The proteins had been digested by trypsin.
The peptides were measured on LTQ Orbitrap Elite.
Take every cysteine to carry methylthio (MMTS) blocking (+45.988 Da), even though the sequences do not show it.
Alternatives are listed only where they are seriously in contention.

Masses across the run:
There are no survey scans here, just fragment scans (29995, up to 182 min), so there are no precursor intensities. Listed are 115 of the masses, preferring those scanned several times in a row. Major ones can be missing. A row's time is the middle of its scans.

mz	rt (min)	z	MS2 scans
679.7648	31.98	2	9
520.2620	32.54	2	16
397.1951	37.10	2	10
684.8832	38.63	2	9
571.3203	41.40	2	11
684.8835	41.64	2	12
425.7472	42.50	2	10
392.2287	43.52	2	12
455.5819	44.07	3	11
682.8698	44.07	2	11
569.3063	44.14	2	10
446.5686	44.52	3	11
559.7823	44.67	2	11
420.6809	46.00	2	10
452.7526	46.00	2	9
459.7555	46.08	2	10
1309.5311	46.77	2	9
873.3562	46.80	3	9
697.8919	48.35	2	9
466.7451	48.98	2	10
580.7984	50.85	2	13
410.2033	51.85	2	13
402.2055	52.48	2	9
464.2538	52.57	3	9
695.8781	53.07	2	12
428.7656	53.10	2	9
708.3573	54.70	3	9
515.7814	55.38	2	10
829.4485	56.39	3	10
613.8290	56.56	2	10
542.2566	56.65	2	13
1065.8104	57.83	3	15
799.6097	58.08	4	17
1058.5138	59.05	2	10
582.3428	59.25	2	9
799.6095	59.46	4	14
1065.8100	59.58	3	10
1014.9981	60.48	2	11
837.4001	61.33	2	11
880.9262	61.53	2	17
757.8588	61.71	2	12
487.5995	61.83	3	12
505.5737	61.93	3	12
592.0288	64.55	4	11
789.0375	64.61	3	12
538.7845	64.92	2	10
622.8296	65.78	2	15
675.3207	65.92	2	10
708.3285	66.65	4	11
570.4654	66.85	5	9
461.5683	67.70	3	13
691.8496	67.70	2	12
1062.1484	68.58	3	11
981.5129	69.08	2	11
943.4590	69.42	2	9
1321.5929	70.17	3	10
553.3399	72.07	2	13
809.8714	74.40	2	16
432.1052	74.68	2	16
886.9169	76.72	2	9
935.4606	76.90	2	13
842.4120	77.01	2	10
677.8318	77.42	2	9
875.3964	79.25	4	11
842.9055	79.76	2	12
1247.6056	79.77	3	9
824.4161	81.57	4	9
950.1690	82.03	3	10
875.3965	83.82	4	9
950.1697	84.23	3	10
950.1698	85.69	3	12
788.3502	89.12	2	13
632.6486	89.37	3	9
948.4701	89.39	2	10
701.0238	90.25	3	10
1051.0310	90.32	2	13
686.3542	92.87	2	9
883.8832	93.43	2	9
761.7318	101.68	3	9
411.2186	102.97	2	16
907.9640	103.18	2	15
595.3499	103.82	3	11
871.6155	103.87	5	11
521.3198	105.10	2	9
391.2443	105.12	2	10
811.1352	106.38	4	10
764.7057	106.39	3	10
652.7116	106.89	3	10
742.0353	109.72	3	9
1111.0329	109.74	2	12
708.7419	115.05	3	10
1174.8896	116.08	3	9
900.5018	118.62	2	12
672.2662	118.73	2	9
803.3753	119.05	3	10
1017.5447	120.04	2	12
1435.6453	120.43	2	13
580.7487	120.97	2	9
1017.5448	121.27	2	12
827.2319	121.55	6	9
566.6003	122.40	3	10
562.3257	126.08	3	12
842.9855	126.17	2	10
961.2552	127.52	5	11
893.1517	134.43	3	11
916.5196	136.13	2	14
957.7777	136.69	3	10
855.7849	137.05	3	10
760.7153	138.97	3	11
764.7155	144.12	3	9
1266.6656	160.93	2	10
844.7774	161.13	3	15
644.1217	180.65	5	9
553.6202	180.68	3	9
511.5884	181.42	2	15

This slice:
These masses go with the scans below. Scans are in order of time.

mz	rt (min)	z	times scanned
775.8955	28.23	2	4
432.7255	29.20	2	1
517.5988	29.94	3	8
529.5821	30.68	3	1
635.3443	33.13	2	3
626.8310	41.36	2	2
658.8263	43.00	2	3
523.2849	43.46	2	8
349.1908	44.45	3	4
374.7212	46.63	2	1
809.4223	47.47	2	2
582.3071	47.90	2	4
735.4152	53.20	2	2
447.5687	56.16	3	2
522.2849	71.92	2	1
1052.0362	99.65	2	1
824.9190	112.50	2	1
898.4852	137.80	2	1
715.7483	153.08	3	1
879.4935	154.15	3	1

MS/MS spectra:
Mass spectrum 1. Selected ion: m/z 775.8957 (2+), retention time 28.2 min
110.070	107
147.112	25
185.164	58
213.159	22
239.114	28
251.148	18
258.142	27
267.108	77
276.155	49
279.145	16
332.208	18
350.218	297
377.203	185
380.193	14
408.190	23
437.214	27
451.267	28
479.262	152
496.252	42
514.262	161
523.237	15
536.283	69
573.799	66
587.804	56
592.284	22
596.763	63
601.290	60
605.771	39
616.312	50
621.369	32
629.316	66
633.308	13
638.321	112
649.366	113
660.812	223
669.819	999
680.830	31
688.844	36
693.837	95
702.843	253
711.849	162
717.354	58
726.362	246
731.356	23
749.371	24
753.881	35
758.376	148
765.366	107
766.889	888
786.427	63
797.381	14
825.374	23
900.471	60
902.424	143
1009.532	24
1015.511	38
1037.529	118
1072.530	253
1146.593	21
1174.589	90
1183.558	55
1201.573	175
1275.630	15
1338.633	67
ID: VLHEGLHNHHTEK
Match probability: 99%
Annotated peaks: y1 = 147.11 | y2 = 276.16 | y3 = 377.20 | y4 = 514.26 | y6 = 765.37 | y7 = 902.42 | y8 = 1015.51 | y9 = 1072.53 | y10 = 1201.57 | y10++ = 601.29 | y11 = 1338.63 | y11++ = 669.82 | y12++ = 726.36 | b2 = 213.16 | b3 = 350.22 | b4 = 479.26 | b5 = 536.28 | b6 = 649.37 | b7 = 786.43 | b8 = 900.47 | b9 = 1037.53 | b10 = 1174.59 | b11 = 1275.63 | b11++ = 638.32 | b12++ = 702.84 | y4-H2O = 496.25 | y5-H2O = 633.31 | y10-H2O = 1183.56 | y10-H2O++ = 592.28 | y11-H2O++ = 660.81 | y12-H2O++ = 717.35 | b3-H2O = 332.21 | b11-H2O++ = 629.32 | b12-H2O++ = 693.84 | a2 = 185.16 | a4 = 451.27 | a6 = 621.37 | a9 = 1009.53 | a10 = 1146.59 | p-H2O++ = 766.89 | int HT = 239.11 | int HE = 267.11 | int LHE = 380.19 | int LHEG = 437.21 | Imm-H = 110.07

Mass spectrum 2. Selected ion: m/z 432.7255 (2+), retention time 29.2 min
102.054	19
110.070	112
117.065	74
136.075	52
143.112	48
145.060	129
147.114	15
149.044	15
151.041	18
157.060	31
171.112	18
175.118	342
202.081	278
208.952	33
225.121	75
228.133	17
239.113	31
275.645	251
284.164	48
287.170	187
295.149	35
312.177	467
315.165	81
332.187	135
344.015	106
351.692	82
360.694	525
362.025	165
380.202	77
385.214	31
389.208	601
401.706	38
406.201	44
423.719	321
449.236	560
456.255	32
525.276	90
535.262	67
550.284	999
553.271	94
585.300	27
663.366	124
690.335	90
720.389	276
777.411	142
ID: SGGLTHHR
Match probability: 99%
Annotated peaks: y1 = 175.12 | y2 = 312.18 | y3 = 449.24 | y4 = 550.28 | y4++ = 275.65 | y5 = 663.37 | y5++ = 332.19 | y6 = 720.39 | y6++ = 360.69 | y7 = 777.41 | y7++ = 389.21 | b2 = 145.06 | b3 = 202.08 | b4 = 315.17 | b6 = 553.27 | b7 = 690.34 | y2-NH3 = 295.15 | y6-H2O++ = 351.69 | y7-H2O++ = 380.20 | b6-H2O = 535.26 | a2 = 117.07 | a4 = 287.17 | a6 = 525.28 | p-H2O++ = 423.72 | int GL = 171.11 | int GGL = 228.13 | int TH = 239.11 | Imm-H = 110.07

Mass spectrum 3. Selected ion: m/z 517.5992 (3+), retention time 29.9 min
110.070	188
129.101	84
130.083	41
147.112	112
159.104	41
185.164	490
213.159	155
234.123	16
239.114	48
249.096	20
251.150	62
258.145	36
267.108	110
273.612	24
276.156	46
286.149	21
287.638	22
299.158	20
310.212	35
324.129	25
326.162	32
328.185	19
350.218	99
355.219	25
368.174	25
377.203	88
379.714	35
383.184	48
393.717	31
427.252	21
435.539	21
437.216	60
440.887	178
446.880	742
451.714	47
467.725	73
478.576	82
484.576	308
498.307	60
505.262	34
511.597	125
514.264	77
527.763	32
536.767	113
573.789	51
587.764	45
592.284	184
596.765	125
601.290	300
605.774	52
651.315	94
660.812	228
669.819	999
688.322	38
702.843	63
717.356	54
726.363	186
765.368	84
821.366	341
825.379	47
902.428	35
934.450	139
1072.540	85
The same neutral mass as scan 1, at another charge, but 2 min later. Recurring here: scan 1's y3, y4, y6, y7, y9, y10++, y11++ and y12++.
ID: VLHEGLHNHHTEK
Match probability: 99%
Annotated peaks: y1 = 147.11 | y2 = 276.16 | y3 = 377.20 | y4 = 514.26 | y5 = 651.32 | y5++ = 326.16 | y6 = 765.37 | y6++ = 383.18 | y7 = 902.43 | y7++ = 451.71 | y9 = 1072.54 | y9++ = 536.77 | y10++ = 601.29 | y11++ = 669.82 | y11+++ = 446.88 | y12++ = 726.36 | y12+++ = 484.58 | b2 = 213.16 | b3 = 350.22 | b7++ = 393.72 | b12++ = 702.84 | y1-H2O = 129.10 | y2-H2O = 258.15 | y9-H2O++ = 527.76 | y10-H2O++ = 592.28 | y11-H2O++ = 660.81 | y12-H2O++ = 717.36 | a2 = 185.16 | p-H2O+++ = 511.60 | int HT = 239.11 | int HE-H2O = 249.10 | int LH = 251.15 | int HE = 267.11 | int HEG = 324.13 | int LHEG = 437.22 | Imm-H = 110.07

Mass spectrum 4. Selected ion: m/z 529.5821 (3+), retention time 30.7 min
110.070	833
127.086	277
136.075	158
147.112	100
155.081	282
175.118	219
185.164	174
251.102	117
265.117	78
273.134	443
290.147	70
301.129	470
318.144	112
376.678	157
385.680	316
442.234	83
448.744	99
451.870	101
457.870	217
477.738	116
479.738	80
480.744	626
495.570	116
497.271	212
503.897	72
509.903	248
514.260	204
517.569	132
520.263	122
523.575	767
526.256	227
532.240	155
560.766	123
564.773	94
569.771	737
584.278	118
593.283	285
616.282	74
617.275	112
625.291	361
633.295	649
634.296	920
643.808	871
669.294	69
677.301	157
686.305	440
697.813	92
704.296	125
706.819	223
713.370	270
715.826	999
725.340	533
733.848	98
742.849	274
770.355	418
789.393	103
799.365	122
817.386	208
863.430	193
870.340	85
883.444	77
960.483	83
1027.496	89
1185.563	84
ID: HYTGTGSLHTNQDR
Match probability: 99%
Annotated peaks: y1 = 175.12 | y2 = 290.15 | y4 = 532.24 | y5 = 633.30 | y6 = 770.36 | y6++ = 385.68 | y7 = 883.44 | y9 = 1027.50 | y10++ = 564.77 | y11 = 1185.56 | y11++ = 593.28 | y12++ = 643.81 | y13++ = 725.34 | b2 = 301.13 | b6 = 617.28 | b7 = 704.30 | b8 = 817.39 | b13++ = 706.82 | y6-H2O++ = 376.68 | y11-H2O++ = 584.28 | b8-H2O = 799.37 | b13-H2O++ = 697.81 | a2 = 273.13 | a8 = 789.39 | p-H2O+++ = 523.58 | int YT = 265.12 | Imm-H = 110.07 | Imm-Y = 136.08

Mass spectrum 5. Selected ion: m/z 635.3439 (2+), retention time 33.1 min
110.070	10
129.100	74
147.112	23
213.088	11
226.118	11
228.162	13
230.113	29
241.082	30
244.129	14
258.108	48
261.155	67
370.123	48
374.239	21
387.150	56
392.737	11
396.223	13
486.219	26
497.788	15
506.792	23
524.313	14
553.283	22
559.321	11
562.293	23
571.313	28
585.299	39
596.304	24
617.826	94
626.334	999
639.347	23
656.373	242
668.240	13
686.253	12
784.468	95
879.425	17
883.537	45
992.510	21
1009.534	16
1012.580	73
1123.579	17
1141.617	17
ID: QEEVKPGQINK
Match probability: 99%
Annotated peaks: y1 = 147.11 | y2 = 261.16 | y3 = 374.24 | y5 = 559.32 | y6 = 656.37 | y7 = 784.47 | y7++ = 392.74 | y8 = 883.54 | y9 = 1012.58 | y9++ = 506.79 | y10 = 1141.62 | y10++ = 571.31 | b2 = 258.11 | b3 = 387.15 | b4 = 486.22 | b9 = 1009.53 | b10 = 1123.58 | b10++ = 562.29 | y2-NH3 = 244.13 | y6-NH3 = 639.35 | y9-H2O++ = 497.79 | b2-NH3 = 241.08 | b3-NH3 = 370.12 | b5-H2O = 596.30 | b8-NH3 = 879.43 | b9-NH3 = 992.51 | b10-H2O++ = 553.28 | a2 = 230.11 | p-H2O++ = 626.33 | int PGQI = 396.22

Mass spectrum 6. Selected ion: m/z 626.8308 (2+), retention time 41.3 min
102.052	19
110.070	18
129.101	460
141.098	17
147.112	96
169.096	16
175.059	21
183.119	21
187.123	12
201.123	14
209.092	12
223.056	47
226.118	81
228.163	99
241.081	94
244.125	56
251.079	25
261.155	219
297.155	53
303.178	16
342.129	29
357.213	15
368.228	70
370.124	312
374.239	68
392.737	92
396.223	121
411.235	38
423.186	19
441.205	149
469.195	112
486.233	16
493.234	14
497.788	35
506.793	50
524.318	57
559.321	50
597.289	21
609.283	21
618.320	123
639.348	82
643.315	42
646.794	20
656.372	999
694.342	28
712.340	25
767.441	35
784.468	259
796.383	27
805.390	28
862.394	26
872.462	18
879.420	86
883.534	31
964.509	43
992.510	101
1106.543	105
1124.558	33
Against scan 5, this peptide measures about 17.03 Da lighter. Recurring here: scan 5's y2, y3, y5, y6, y7, y7++, y8 and y9++. Shifted by that mass: that scan's b2 to 241.08, b3 to 370.12, b4 to 469.20, b9 to 992.51, b10 to 1106.54.
ID: [Gln->pyro-Glu]-QEEVKPGQINK
Match probability: 99%
Annotated peaks: y1 = 147.11 | y2 = 261.16 | y3 = 374.24 | y5 = 559.32 | y6 = 656.37 | y7 = 784.47 | y7++ = 392.74 | y8 = 883.53 | y9++ = 506.79 | b2 = 241.08 | b3 = 370.12 | b4 = 469.20 | b5 = 597.29 | b6 = 694.34 | b8 = 879.42 | b9 = 992.51 | b10 = 1106.54 | y1-H2O = 129.10 | y2-NH3 = 244.13 | y3-NH3 = 357.21 | y6-NH3 = 639.35 | y7-NH3 = 767.44 | y9-H2O++ = 497.79 | b8-NH3 = 862.39 | a3 = 342.13 | a9 = 964.51 | p-NH3++ = 618.32 | int PGQI = 396.22 | int KPGQ = 411.24

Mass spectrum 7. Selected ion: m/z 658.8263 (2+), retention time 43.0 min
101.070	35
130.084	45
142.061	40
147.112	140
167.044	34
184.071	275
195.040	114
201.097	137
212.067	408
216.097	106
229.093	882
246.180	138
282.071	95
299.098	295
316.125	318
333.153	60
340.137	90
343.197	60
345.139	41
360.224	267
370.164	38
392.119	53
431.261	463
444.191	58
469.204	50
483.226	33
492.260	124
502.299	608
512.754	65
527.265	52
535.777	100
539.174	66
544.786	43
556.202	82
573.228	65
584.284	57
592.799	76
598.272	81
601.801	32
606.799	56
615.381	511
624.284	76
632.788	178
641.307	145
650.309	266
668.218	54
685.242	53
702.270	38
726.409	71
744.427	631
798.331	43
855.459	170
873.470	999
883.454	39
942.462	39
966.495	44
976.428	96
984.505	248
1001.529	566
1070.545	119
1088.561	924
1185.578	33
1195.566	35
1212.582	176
ID: NNSQEELAANVK
Match probability: 99%
Annotated peaks: y1 = 147.11 | y2 = 246.18 | y3 = 360.22 | y4 = 431.26 | y5 = 502.30 | y6 = 615.38 | y7 = 744.43 | y8 = 873.47 | y9 = 1001.53 | y10 = 1088.56 | y10++ = 544.79 | y11++ = 601.80 | b2 = 229.09 | b3 = 316.13 | b5 = 573.23 | b6 = 702.27 | y1-NH3 = 130.08 | y3-NH3 = 343.20 | y7-H2O = 726.41 | y8-H2O = 855.46 | y9-NH3 = 984.51 | y9-H2O++ = 492.26 | y10-H2O = 1070.55 | y10-H2O++ = 535.78 | y11-NH3 = 1185.58 | y11-H2O++ = 592.80 | b2-NH3 = 212.07 | b3-NH3 = 299.10 | b5-NH3 = 556.20 | b6-NH3 = 685.24 | b7-NH3 = 798.33 | a2 = 201.10 | p-NH3++ = 650.31 | int SQ = 216.10 | int SQE = 345.14 | Imm-Q = 101.07

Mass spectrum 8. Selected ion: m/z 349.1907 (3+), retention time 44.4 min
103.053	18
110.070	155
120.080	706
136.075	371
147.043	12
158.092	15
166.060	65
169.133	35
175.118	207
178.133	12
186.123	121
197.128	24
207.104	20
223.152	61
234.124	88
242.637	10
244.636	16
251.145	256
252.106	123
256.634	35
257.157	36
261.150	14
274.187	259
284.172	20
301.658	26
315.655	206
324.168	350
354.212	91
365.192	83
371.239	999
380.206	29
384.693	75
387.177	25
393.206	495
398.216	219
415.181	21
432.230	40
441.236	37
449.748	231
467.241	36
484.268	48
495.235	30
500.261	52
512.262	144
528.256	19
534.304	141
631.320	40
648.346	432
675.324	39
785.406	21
ID: FLHNYPVR
Match probability: 99%
Annotated peaks: y1 = 175.12 | y2 = 274.19 | y3 = 371.24 | y3++ = 186.12 | y4 = 534.30 | y5 = 648.35 | y6 = 785.41 | y6++ = 393.21 | y7++ = 449.75 | b3 = 398.22 | b4 = 512.26 | b4++ = 256.63 | b5 = 675.32 | y1-NH3 = 158.09 | y2-NH3 = 257.16 | y3-NH3 = 354.21 | y5-NH3 = 631.32 | y6-NH3++ = 384.69 | y7-NH3++ = 441.24 | b3-H2O = 380.21 | b4-NH3 = 495.24 | a4 = 484.27 | int PV-CO = 169.13 | int PV = 197.13 | int LHN = 365.19 | int LHNY = 528.26 | Imm-H = 110.07 | Imm-F = 120.08 | Imm-Y = 136.08

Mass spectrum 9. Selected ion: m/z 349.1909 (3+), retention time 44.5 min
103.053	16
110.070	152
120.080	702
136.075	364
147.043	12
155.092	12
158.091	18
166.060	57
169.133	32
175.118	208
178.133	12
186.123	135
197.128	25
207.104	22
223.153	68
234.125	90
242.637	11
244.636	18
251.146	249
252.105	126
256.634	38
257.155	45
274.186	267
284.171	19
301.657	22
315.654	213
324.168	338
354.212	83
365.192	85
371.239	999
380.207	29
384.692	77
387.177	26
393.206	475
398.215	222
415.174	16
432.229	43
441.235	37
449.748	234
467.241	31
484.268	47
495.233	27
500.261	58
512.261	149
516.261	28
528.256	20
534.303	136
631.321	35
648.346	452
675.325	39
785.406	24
Same precursor as scan 8 and at about the same time. The peaks in common include that scan's y2, y3, y3++, y4, y5, y6, y6++ and y7++.
ID: FLHNYPVR
Match probability: 99%
Annotated peaks: y1 = 175.12 | y2 = 274.19 | y3 = 371.24 | y3++ = 186.12 | y4 = 534.30 | y5 = 648.35 | y6 = 785.41 | y6++ = 393.21 | y7++ = 449.75 | b3 = 398.22 | b4 = 512.26 | b4++ = 256.63 | b5 = 675.33 | y1-NH3 = 158.09 | y3-NH3 = 354.21 | y5-NH3 = 631.32 | y6-NH3++ = 384.69 | y7-NH3++ = 441.24 | b3-H2O = 380.21 | b4-NH3 = 495.23 | a4 = 484.27 | int PV-CO = 169.13 | int PV = 197.13 | int LHN = 365.19 | int HNY = 415.17 | int LHNY = 528.26 | Imm-H = 110.07 | Imm-F = 120.08 | Imm-Y = 136.08

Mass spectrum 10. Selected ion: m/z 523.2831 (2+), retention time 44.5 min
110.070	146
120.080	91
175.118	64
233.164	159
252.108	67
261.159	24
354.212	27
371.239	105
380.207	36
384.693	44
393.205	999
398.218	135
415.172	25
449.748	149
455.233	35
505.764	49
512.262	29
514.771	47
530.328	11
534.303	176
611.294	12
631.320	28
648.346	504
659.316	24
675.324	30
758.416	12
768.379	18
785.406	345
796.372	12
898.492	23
The same neutral mass as scan 9, at another charge and at about the same time. Recurring here: that scan's b5, y1, y3, y4, y5, y6, y6++ and y7++.
ID: FLHNYPVR
Match probability: 99%
Annotated peaks: y1 = 175.12 | y3 = 371.24 | y4 = 534.30 | y5 = 648.35 | y6 = 785.41 | y6++ = 393.21 | y7 = 898.49 | y7++ = 449.75 | b2 = 261.16 | b3 = 398.22 | b4 = 512.26 | b5 = 675.32 | y3-NH3 = 354.21 | y5-NH3 = 631.32 | y6-NH3 = 768.38 | y6-NH3++ = 384.69 | b3-H2O = 380.21 | a2 = 233.16 | p-NH3++ = 514.77 | int HN = 252.11 | int HNY = 415.17 | Imm-H = 110.07 | Imm-F = 120.08

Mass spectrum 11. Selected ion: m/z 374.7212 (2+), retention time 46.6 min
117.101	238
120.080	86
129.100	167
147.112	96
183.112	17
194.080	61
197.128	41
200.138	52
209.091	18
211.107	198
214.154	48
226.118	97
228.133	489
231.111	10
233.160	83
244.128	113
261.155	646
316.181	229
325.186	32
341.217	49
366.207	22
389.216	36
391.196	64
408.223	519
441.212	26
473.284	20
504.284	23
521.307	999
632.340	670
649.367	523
ID: VGAIFGKG
Match probability: 98%
Annotated peaks: y3 = 261.16 | y4 = 408.22 | y5 = 521.31 | y7 = 649.37 | y7++ = 325.19 | b3 = 228.13 | b4 = 341.22 | y3-NH3 = 244.13 | y4-NH3 = 391.20 | y5-NH3 = 504.28 | y7-NH3 = 632.34 | a2 = 129.10 | a3 = 200.14 | p-NH3++ = 366.21 | int GAIF = 389.22 | Imm-F = 120.08

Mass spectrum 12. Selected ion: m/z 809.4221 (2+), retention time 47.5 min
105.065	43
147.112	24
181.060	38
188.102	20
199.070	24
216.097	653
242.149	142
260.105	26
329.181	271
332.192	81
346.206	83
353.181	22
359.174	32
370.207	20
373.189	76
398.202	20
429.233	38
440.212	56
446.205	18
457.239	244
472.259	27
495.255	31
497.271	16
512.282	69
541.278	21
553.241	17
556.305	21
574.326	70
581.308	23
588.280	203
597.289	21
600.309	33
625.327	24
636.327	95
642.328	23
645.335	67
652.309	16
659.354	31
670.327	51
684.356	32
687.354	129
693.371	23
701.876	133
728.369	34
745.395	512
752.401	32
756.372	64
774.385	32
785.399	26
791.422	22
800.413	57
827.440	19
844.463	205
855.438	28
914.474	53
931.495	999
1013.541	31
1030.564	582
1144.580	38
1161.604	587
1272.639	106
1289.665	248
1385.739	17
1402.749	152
ID: SQLQMVSVGNK[GG]GQK
Match probability: 80%
Also possible: other [20%]
Annotated peaks: y1 = 147.11 | y3 = 332.19 | y4 = 574.33 | y6 = 745.40 | y7 = 844.46 | y8 = 931.50 | y9 = 1030.56 | y10 = 1161.60 | y10++ = 581.31 | y11 = 1289.67 | y11++ = 645.34 | y12 = 1402.75 | y12++ = 701.88 | b2 = 216.10 | b3 = 329.18 | b4 = 457.24 | b5 = 588.28 | b6 = 687.35 | b7 = 774.39 | y6-NH3 = 728.37 | y7-NH3 = 827.44 | y8-NH3 = 914.47 | y9-NH3 = 1013.54 | y10-NH3 = 1144.58 | y11-NH3 = 1272.64 | y11-H2O++ = 636.33 | y12-NH3++ = 693.37 | b2-NH3 = 199.07 | b4-NH3 = 440.21 | b6-NH3 = 670.33 | b7-H2O = 756.37 | b8-H2O = 855.44 | a2 = 188.10 | a6 = 659.35 | p-H2O++ = 800.41 | int QL = 242.15 | int QM = 260.11 | int QMV = 359.17 | int QLQ = 370.21 | int LQM = 373.19 | int QMVS = 446.21 | int LQMV = 472.26

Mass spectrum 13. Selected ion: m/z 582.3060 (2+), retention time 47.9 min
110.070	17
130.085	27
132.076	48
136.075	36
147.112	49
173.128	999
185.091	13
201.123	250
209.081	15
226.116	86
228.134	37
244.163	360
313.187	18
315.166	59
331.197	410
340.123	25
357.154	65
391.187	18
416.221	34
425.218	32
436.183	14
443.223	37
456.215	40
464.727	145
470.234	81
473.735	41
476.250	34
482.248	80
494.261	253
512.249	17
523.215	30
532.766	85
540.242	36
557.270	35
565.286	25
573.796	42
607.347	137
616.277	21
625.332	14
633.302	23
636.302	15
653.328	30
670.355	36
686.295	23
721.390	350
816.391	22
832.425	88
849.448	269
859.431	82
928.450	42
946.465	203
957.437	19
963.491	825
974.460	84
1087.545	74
ID: SLNQNIYSPK
Match probability: 99%
Annotated peaks: y1 = 147.11 | y2 = 244.16 | y3 = 331.20 | y4 = 494.26 | y5 = 607.35 | y6 = 721.39 | y7 = 849.45 | y8 = 963.49 | y8++ = 482.25 | b2 = 201.12 | b3 = 315.17 | b4 = 443.22 | b5 = 557.27 | b6 = 670.36 | y1-NH3 = 130.09 | y3-H2O = 313.19 | y4-H2O = 476.25 | y7-NH3 = 832.43 | y7-H2O++ = 416.22 | y8-NH3 = 946.47 | y8-NH3++ = 473.74 | b4-H2O = 425.22 | b5-NH3 = 540.24 | b6-NH3 = 653.33 | b7-NH3 = 816.39 | a2 = 173.13 | p-NH3++ = 573.80 | int SP = 185.09 | int LN = 228.13 | int NQN = 357.15 | int LNQN = 470.23 | Imm-Y = 136.08

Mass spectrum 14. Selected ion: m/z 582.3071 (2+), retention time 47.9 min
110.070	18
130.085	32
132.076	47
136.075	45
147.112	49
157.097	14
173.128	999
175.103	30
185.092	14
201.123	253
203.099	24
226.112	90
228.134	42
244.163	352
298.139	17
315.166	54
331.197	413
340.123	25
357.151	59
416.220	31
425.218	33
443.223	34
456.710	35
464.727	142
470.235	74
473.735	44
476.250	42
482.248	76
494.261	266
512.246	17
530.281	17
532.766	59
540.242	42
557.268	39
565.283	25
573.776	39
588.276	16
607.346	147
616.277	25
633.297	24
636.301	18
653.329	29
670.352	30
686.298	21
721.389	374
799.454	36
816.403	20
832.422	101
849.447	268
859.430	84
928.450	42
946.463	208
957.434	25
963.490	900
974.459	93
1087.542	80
Same precursor as scan 13 and at about the same time. The peaks in common include that scan's y2, y3, y4, y5, y6, y7, y8 and y8++.
ID: SLNQNIYSPK
Match probability: 99%
Annotated peaks: y1 = 147.11 | y2 = 244.16 | y3 = 331.20 | y4 = 494.26 | y5 = 607.35 | y6 = 721.39 | y7 = 849.45 | y8 = 963.49 | y8++ = 482.25 | b2 = 201.12 | b3 = 315.17 | b4 = 443.22 | b5 = 557.27 | b6 = 670.35 | y1-NH3 = 130.09 | y4-H2O = 476.25 | y7-NH3 = 832.42 | y7-H2O++ = 416.22 | y8-NH3 = 946.46 | y8-NH3++ = 473.74 | y9-NH3++ = 530.28 | b3-NH3 = 298.14 | b4-H2O = 425.22 | b5-NH3 = 540.24 | b6-NH3 = 653.33 | a2 = 173.13 | int SP-CO = 157.10 | int SP = 185.09 | int LN = 228.13 | int NQN = 357.15 | int LNQN = 470.24 | Imm-Y = 136.08

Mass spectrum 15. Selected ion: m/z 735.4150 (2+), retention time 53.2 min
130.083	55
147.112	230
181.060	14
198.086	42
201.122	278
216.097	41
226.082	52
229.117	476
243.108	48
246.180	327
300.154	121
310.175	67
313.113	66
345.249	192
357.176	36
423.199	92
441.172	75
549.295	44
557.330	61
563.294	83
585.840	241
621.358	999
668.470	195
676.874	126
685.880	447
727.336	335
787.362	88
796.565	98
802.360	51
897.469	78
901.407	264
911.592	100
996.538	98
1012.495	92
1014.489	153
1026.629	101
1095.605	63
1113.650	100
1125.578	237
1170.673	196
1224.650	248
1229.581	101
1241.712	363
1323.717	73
ID: VEAGSDDKPLIVVK
Match probability: 99%
Annotated peaks: y1 = 147.11 | y2 = 246.18 | y3 = 345.25 | y6 = 668.47 | y7 = 796.57 | y8 = 911.59 | y9 = 1026.63 | y10 = 1113.65 | y10++ = 557.33 | y11 = 1170.67 | y11++ = 585.84 | y12 = 1241.71 | y12++ = 621.36 | y13++ = 685.88 | b2 = 229.12 | b3 = 300.15 | b4 = 357.18 | b8 = 802.36 | b10 = 1012.50 | b11 = 1125.58 | b11++ = 563.29 | b12 = 1224.65 | b13 = 1323.72 | y13-H2O++ = 676.87 | a2 = 201.12 | int AGS-H2O = 198.09 | int AGS = 216.10

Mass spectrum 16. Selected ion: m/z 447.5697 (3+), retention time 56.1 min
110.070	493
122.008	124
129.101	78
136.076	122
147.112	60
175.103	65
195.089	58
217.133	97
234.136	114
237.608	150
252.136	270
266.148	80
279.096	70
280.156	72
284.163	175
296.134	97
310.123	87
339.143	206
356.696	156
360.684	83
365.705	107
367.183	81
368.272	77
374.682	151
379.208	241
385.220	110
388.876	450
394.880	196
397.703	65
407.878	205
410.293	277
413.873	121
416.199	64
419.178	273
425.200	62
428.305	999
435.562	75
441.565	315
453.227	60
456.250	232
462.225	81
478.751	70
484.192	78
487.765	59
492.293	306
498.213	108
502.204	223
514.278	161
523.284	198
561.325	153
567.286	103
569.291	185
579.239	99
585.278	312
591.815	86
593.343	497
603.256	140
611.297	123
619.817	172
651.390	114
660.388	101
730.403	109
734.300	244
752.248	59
ID: TGHAMLHTLFGR
Match probability: 99%
Annotated peaks: y3 = 379.21 | y4 = 492.29 | y5 = 593.34 | y6 = 730.40 | y6++ = 365.71 | y8++ = 487.77 | y9++ = 523.28 | y10++ = 591.82 | y10+++ = 394.88 | b3 = 296.13 | b5 = 498.21 | b6 = 611.30 | b7++ = 374.68 | b8++ = 425.20 | y6-H2O++ = 356.70 | y9-H2O++ = 514.28 | b8-H2O++ = 416.20 | p-H2O+++ = 441.57 | int HAML = 453.23 | Imm-H = 110.07

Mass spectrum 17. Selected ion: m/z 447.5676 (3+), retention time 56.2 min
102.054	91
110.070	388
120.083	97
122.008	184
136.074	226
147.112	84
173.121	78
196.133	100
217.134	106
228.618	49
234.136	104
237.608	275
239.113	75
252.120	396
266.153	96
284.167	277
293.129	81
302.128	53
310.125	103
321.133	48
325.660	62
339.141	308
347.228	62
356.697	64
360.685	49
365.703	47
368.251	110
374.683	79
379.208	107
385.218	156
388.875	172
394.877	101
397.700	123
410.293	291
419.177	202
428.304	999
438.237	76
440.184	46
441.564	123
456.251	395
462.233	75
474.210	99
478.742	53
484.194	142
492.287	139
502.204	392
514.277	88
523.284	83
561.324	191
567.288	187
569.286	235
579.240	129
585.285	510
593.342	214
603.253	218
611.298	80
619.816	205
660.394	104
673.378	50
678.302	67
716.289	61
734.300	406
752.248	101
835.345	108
Same precursor as scan 16 and at about the same time. Shared peaks include scan 16's b6, b7++, y3, y4, y5, y6++, y9++ and y10+++.
ID: TGHAMLHTLFGR
Match probability: 90%
Annotated peaks: y3 = 379.21 | y4 = 492.29 | y5 = 593.34 | y6++ = 365.70 | y9++ = 523.28 | y10+++ = 394.88 | b6 = 611.30 | b7++ = 374.68 | y6-H2O++ = 356.70 | y9-H2O++ = 514.28 | p-H2O+++ = 441.56 | Imm-H = 110.07 | Imm-F = 120.08

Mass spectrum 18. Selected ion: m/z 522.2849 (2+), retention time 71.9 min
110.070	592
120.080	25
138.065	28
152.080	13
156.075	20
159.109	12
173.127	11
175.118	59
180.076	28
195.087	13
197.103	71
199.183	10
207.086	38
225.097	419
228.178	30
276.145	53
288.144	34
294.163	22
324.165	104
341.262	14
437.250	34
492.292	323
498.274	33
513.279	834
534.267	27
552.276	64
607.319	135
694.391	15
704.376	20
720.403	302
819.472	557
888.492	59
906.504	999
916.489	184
ID: HSVIDGIFR
Match probability: 99%
Annotated peaks: y1 = 175.12 | y4 = 492.29 | y5 = 607.32 | y6 = 720.40 | y7 = 819.47 | y8 = 906.50 | b2 = 225.10 | b3 = 324.17 | b4 = 437.25 | b5 = 552.28 | y8-H2O = 888.49 | b2-H2O = 207.09 | b5-H2O = 534.27 | b7-H2O = 704.38 | a2 = 197.10 | p-H2O++ = 513.28 | Imm-H = 110.07 | Imm-F = 120.08

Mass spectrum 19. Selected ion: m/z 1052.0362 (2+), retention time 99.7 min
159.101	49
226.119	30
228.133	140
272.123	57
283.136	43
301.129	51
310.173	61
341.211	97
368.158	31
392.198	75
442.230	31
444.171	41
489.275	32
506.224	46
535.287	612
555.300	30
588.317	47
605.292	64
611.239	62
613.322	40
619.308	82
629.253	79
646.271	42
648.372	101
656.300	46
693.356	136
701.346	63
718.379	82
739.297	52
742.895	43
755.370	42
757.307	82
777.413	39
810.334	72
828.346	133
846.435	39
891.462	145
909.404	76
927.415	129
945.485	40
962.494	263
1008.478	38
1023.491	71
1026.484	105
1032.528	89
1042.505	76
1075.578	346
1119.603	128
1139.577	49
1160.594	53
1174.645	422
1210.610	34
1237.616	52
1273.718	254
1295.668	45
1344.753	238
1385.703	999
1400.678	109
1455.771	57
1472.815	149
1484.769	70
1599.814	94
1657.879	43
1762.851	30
ID: LNIYDVPQQSVEEVQSVR
Match probability: 99%
Annotated peaks: y4 = 489.28 | y7 = 846.44 | y8 = 945.49 | y9 = 1032.53 | y10 = 1160.59 | y12 = 1385.70 | y12++ = 693.36 | y13 = 1484.77 | y13++ = 742.90 | y14 = 1599.81 | y15 = 1762.85 | b2 = 228.13 | b5 = 619.31 | b6 = 718.38 | b6-NH3 = 701.35 | int NIYD = 506.22

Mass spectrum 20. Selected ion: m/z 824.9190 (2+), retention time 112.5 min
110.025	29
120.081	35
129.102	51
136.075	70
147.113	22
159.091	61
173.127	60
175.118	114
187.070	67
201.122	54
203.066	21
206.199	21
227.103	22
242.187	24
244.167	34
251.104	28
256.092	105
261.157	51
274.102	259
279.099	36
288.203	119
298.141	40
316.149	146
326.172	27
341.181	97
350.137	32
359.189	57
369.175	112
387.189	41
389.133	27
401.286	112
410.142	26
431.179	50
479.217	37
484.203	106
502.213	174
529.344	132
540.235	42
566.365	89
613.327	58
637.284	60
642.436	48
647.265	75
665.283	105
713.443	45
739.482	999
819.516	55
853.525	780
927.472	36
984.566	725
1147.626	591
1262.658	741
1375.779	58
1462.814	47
ID: ADSLDYMNPIQIIR
Match probability: 99%
Annotated peaks: y1 = 175.12 | y2 = 288.20 | y3 = 401.29 | y4 = 529.34 | y6 = 739.48 | y7 = 853.53 | y8 = 984.57 | y9 = 1147.63 | y10 = 1262.66 | b2 = 187.07 | b3 = 274.10 | b4 = 387.19 | b5 = 502.21 | b6 = 665.28 | b3-H2O = 256.09 | b4-H2O = 369.18 | b5-H2O = 484.20 | b6-H2O = 647.27 | a4 = 359.19 | a6 = 637.28 | int SL-CO = 173.13 | int SL = 201.12 | int DS = 203.07 | int DY-CO = 251.10 | int DY = 279.10 | int DSL-H2O = 298.14 | int DSL = 316.15 | int DSLD = 431.18 | Imm-Y = 136.08

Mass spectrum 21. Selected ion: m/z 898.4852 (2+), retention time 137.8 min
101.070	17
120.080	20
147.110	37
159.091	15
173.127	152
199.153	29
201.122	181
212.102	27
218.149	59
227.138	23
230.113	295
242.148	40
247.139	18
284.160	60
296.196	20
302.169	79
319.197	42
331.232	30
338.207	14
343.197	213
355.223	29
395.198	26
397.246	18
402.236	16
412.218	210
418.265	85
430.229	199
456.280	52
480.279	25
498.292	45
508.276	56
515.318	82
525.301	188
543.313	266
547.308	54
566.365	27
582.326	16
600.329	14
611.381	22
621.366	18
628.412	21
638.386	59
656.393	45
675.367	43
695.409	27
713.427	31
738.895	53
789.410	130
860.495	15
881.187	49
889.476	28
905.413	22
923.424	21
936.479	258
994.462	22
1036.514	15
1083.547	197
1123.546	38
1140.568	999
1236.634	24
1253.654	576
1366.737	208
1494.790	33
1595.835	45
ID: SITQLLGFFNQESLAK
Match probability: 99%
Annotated peaks: y2 = 218.15 | y3 = 331.23 | y4 = 418.27 | y5 = 547.31 | y6 = 675.37 | y7 = 789.41 | y8 = 936.48 | y9 = 1083.55 | y10 = 1140.57 | y11 = 1253.65 | y12 = 1366.74 | y13 = 1494.79 | y14 = 1595.84 | b2 = 201.12 | b3 = 302.17 | b4 = 430.23 | b5 = 543.31 | b6 = 656.39 | b7 = 713.43 | b8 = 860.50 | y10-NH3 = 1123.55 | y11-NH3 = 1236.63 | y13-H2O++ = 738.90 | b3-H2O = 284.16 | b4-H2O = 412.22 | b5-H2O = 525.30 | b6-H2O = 638.39 | b7-H2O = 695.41 | a2 = 173.13 | a4 = 402.24 | a5 = 515.32 | p-H2O++ = 889.48 | int TQ-H2O = 212.10 | int TQ = 230.11 | int QL = 242.15 | int ITQ = 343.20 | int ITQL = 456.28 | Imm-Q = 101.07 | Imm-F = 120.08

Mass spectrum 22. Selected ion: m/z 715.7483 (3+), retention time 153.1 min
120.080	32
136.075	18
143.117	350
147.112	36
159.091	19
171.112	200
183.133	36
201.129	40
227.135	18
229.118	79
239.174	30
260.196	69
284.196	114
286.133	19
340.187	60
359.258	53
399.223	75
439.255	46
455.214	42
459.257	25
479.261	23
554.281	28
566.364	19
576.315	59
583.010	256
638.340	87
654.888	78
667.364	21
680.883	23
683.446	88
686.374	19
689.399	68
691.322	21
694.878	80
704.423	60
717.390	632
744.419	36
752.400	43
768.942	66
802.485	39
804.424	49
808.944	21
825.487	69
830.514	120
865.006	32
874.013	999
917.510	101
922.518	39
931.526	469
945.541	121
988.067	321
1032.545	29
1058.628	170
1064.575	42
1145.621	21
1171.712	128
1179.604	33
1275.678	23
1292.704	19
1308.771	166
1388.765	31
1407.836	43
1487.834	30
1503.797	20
ID: GLLDPLEVHLLDFPNIVIK
Match probability: 99%
Annotated peaks: y1 = 147.11 | y2 = 260.20 | y6 = 683.45 | y7 = 830.51 | y8 = 945.54 | y9 = 1058.63 | y10 = 1171.71 | y11 = 1308.77 | y11++ = 654.89 | y12 = 1407.84 | y12++ = 704.42 | y13++ = 768.94 | y14++ = 825.49 | y15++ = 874.01 | y16++ = 931.53 | y17++ = 988.07 | b2 = 171.11 | b3 = 284.20 | b4 = 399.22 | y15-H2O++ = 865.01 | y16-H2O++ = 922.52 | a2 = 143.12 | int LD = 229.12 | int PLE = 340.19 | int LLDP = 439.26 | int DPLE = 455.21 | int LEVH = 479.26 | int PLEVH = 576.32 | int PLEVHL = 689.40 | Imm-F = 120.08

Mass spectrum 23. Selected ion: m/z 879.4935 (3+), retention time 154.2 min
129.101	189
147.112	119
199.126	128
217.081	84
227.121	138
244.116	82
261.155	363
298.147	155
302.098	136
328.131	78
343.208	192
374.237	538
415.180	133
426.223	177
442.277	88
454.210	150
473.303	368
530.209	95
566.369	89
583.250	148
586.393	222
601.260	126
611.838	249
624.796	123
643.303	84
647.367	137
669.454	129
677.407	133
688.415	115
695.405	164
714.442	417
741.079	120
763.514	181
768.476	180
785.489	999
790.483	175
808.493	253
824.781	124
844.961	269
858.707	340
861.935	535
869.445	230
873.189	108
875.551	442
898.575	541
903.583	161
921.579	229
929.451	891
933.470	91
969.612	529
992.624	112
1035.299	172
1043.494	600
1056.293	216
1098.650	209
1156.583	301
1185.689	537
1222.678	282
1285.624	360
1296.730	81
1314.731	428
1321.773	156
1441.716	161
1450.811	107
ID: ENKPLLLIADDVESEALAQLVLNK via the M+1 peak
Match probability: 50%
Also possible: ENKPLLIIADDVESEALAQLVLNK via the M+1 peak [50%]
The I/L forms fit the peaks equally well.
Annotated peaks (top candidate): y1 = 147.11 | y2 = 261.16 | y3 = 374.24 | y4 = 473.30 | y5 = 586.39 | y6 = 714.44 | y7 = 785.49 | y8 = 898.58 | y9 = 969.61 | y10 = 1098.65 | y11 = 1185.69 | y12 = 1314.73 | b6 = 695.41 | b7 = 808.49 | b8 = 921.58 | b9 = 992.62 | b11 = 1222.68 | b11++ = 611.84 | b16++ = 869.45 | y1-H2O = 129.10 | y12-H2O = 1296.73 | b6-H2O = 677.41 | b7-H2O = 790.48 | int ES = 217.08 | int ADD = 302.10 | int IADD = 415.18

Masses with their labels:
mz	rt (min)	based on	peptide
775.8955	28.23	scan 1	VLHEGLHNHHTEK
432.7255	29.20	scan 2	SGGLTHHR
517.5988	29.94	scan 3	VLHEGLHNHHTEK
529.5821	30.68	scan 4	HYTGTGSLHTNQDR
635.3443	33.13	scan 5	QEEVKPGQINK
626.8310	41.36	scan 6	[Gln->pyro-Glu]-QEEVKPGQINK
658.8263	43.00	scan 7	NNSQEELAANVK
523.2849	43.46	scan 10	FLHNYPVR
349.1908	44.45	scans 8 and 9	FLHNYPVR
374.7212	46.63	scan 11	VGAIFGKG
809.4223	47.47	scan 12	SQLQMVSVGNK[GG]GQK (uncertain)
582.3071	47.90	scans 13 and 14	SLNQNIYSPK
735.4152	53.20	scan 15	VEAGSDDKPLIVVK
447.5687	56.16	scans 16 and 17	TGHAMLHTLFGR
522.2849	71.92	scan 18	HSVIDGIFR
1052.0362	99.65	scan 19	LNIYDVPQQSVEEVQSVR
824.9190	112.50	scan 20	ADSLDYMNPIQIIR
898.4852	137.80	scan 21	SITQLLGFFNQESLAK
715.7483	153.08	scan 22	GLLDPLEVHLLDFPNIVIK
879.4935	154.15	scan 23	ENKPLLLIADDVESEALAQLVLNK via the M+1 peak (I or L uncertain)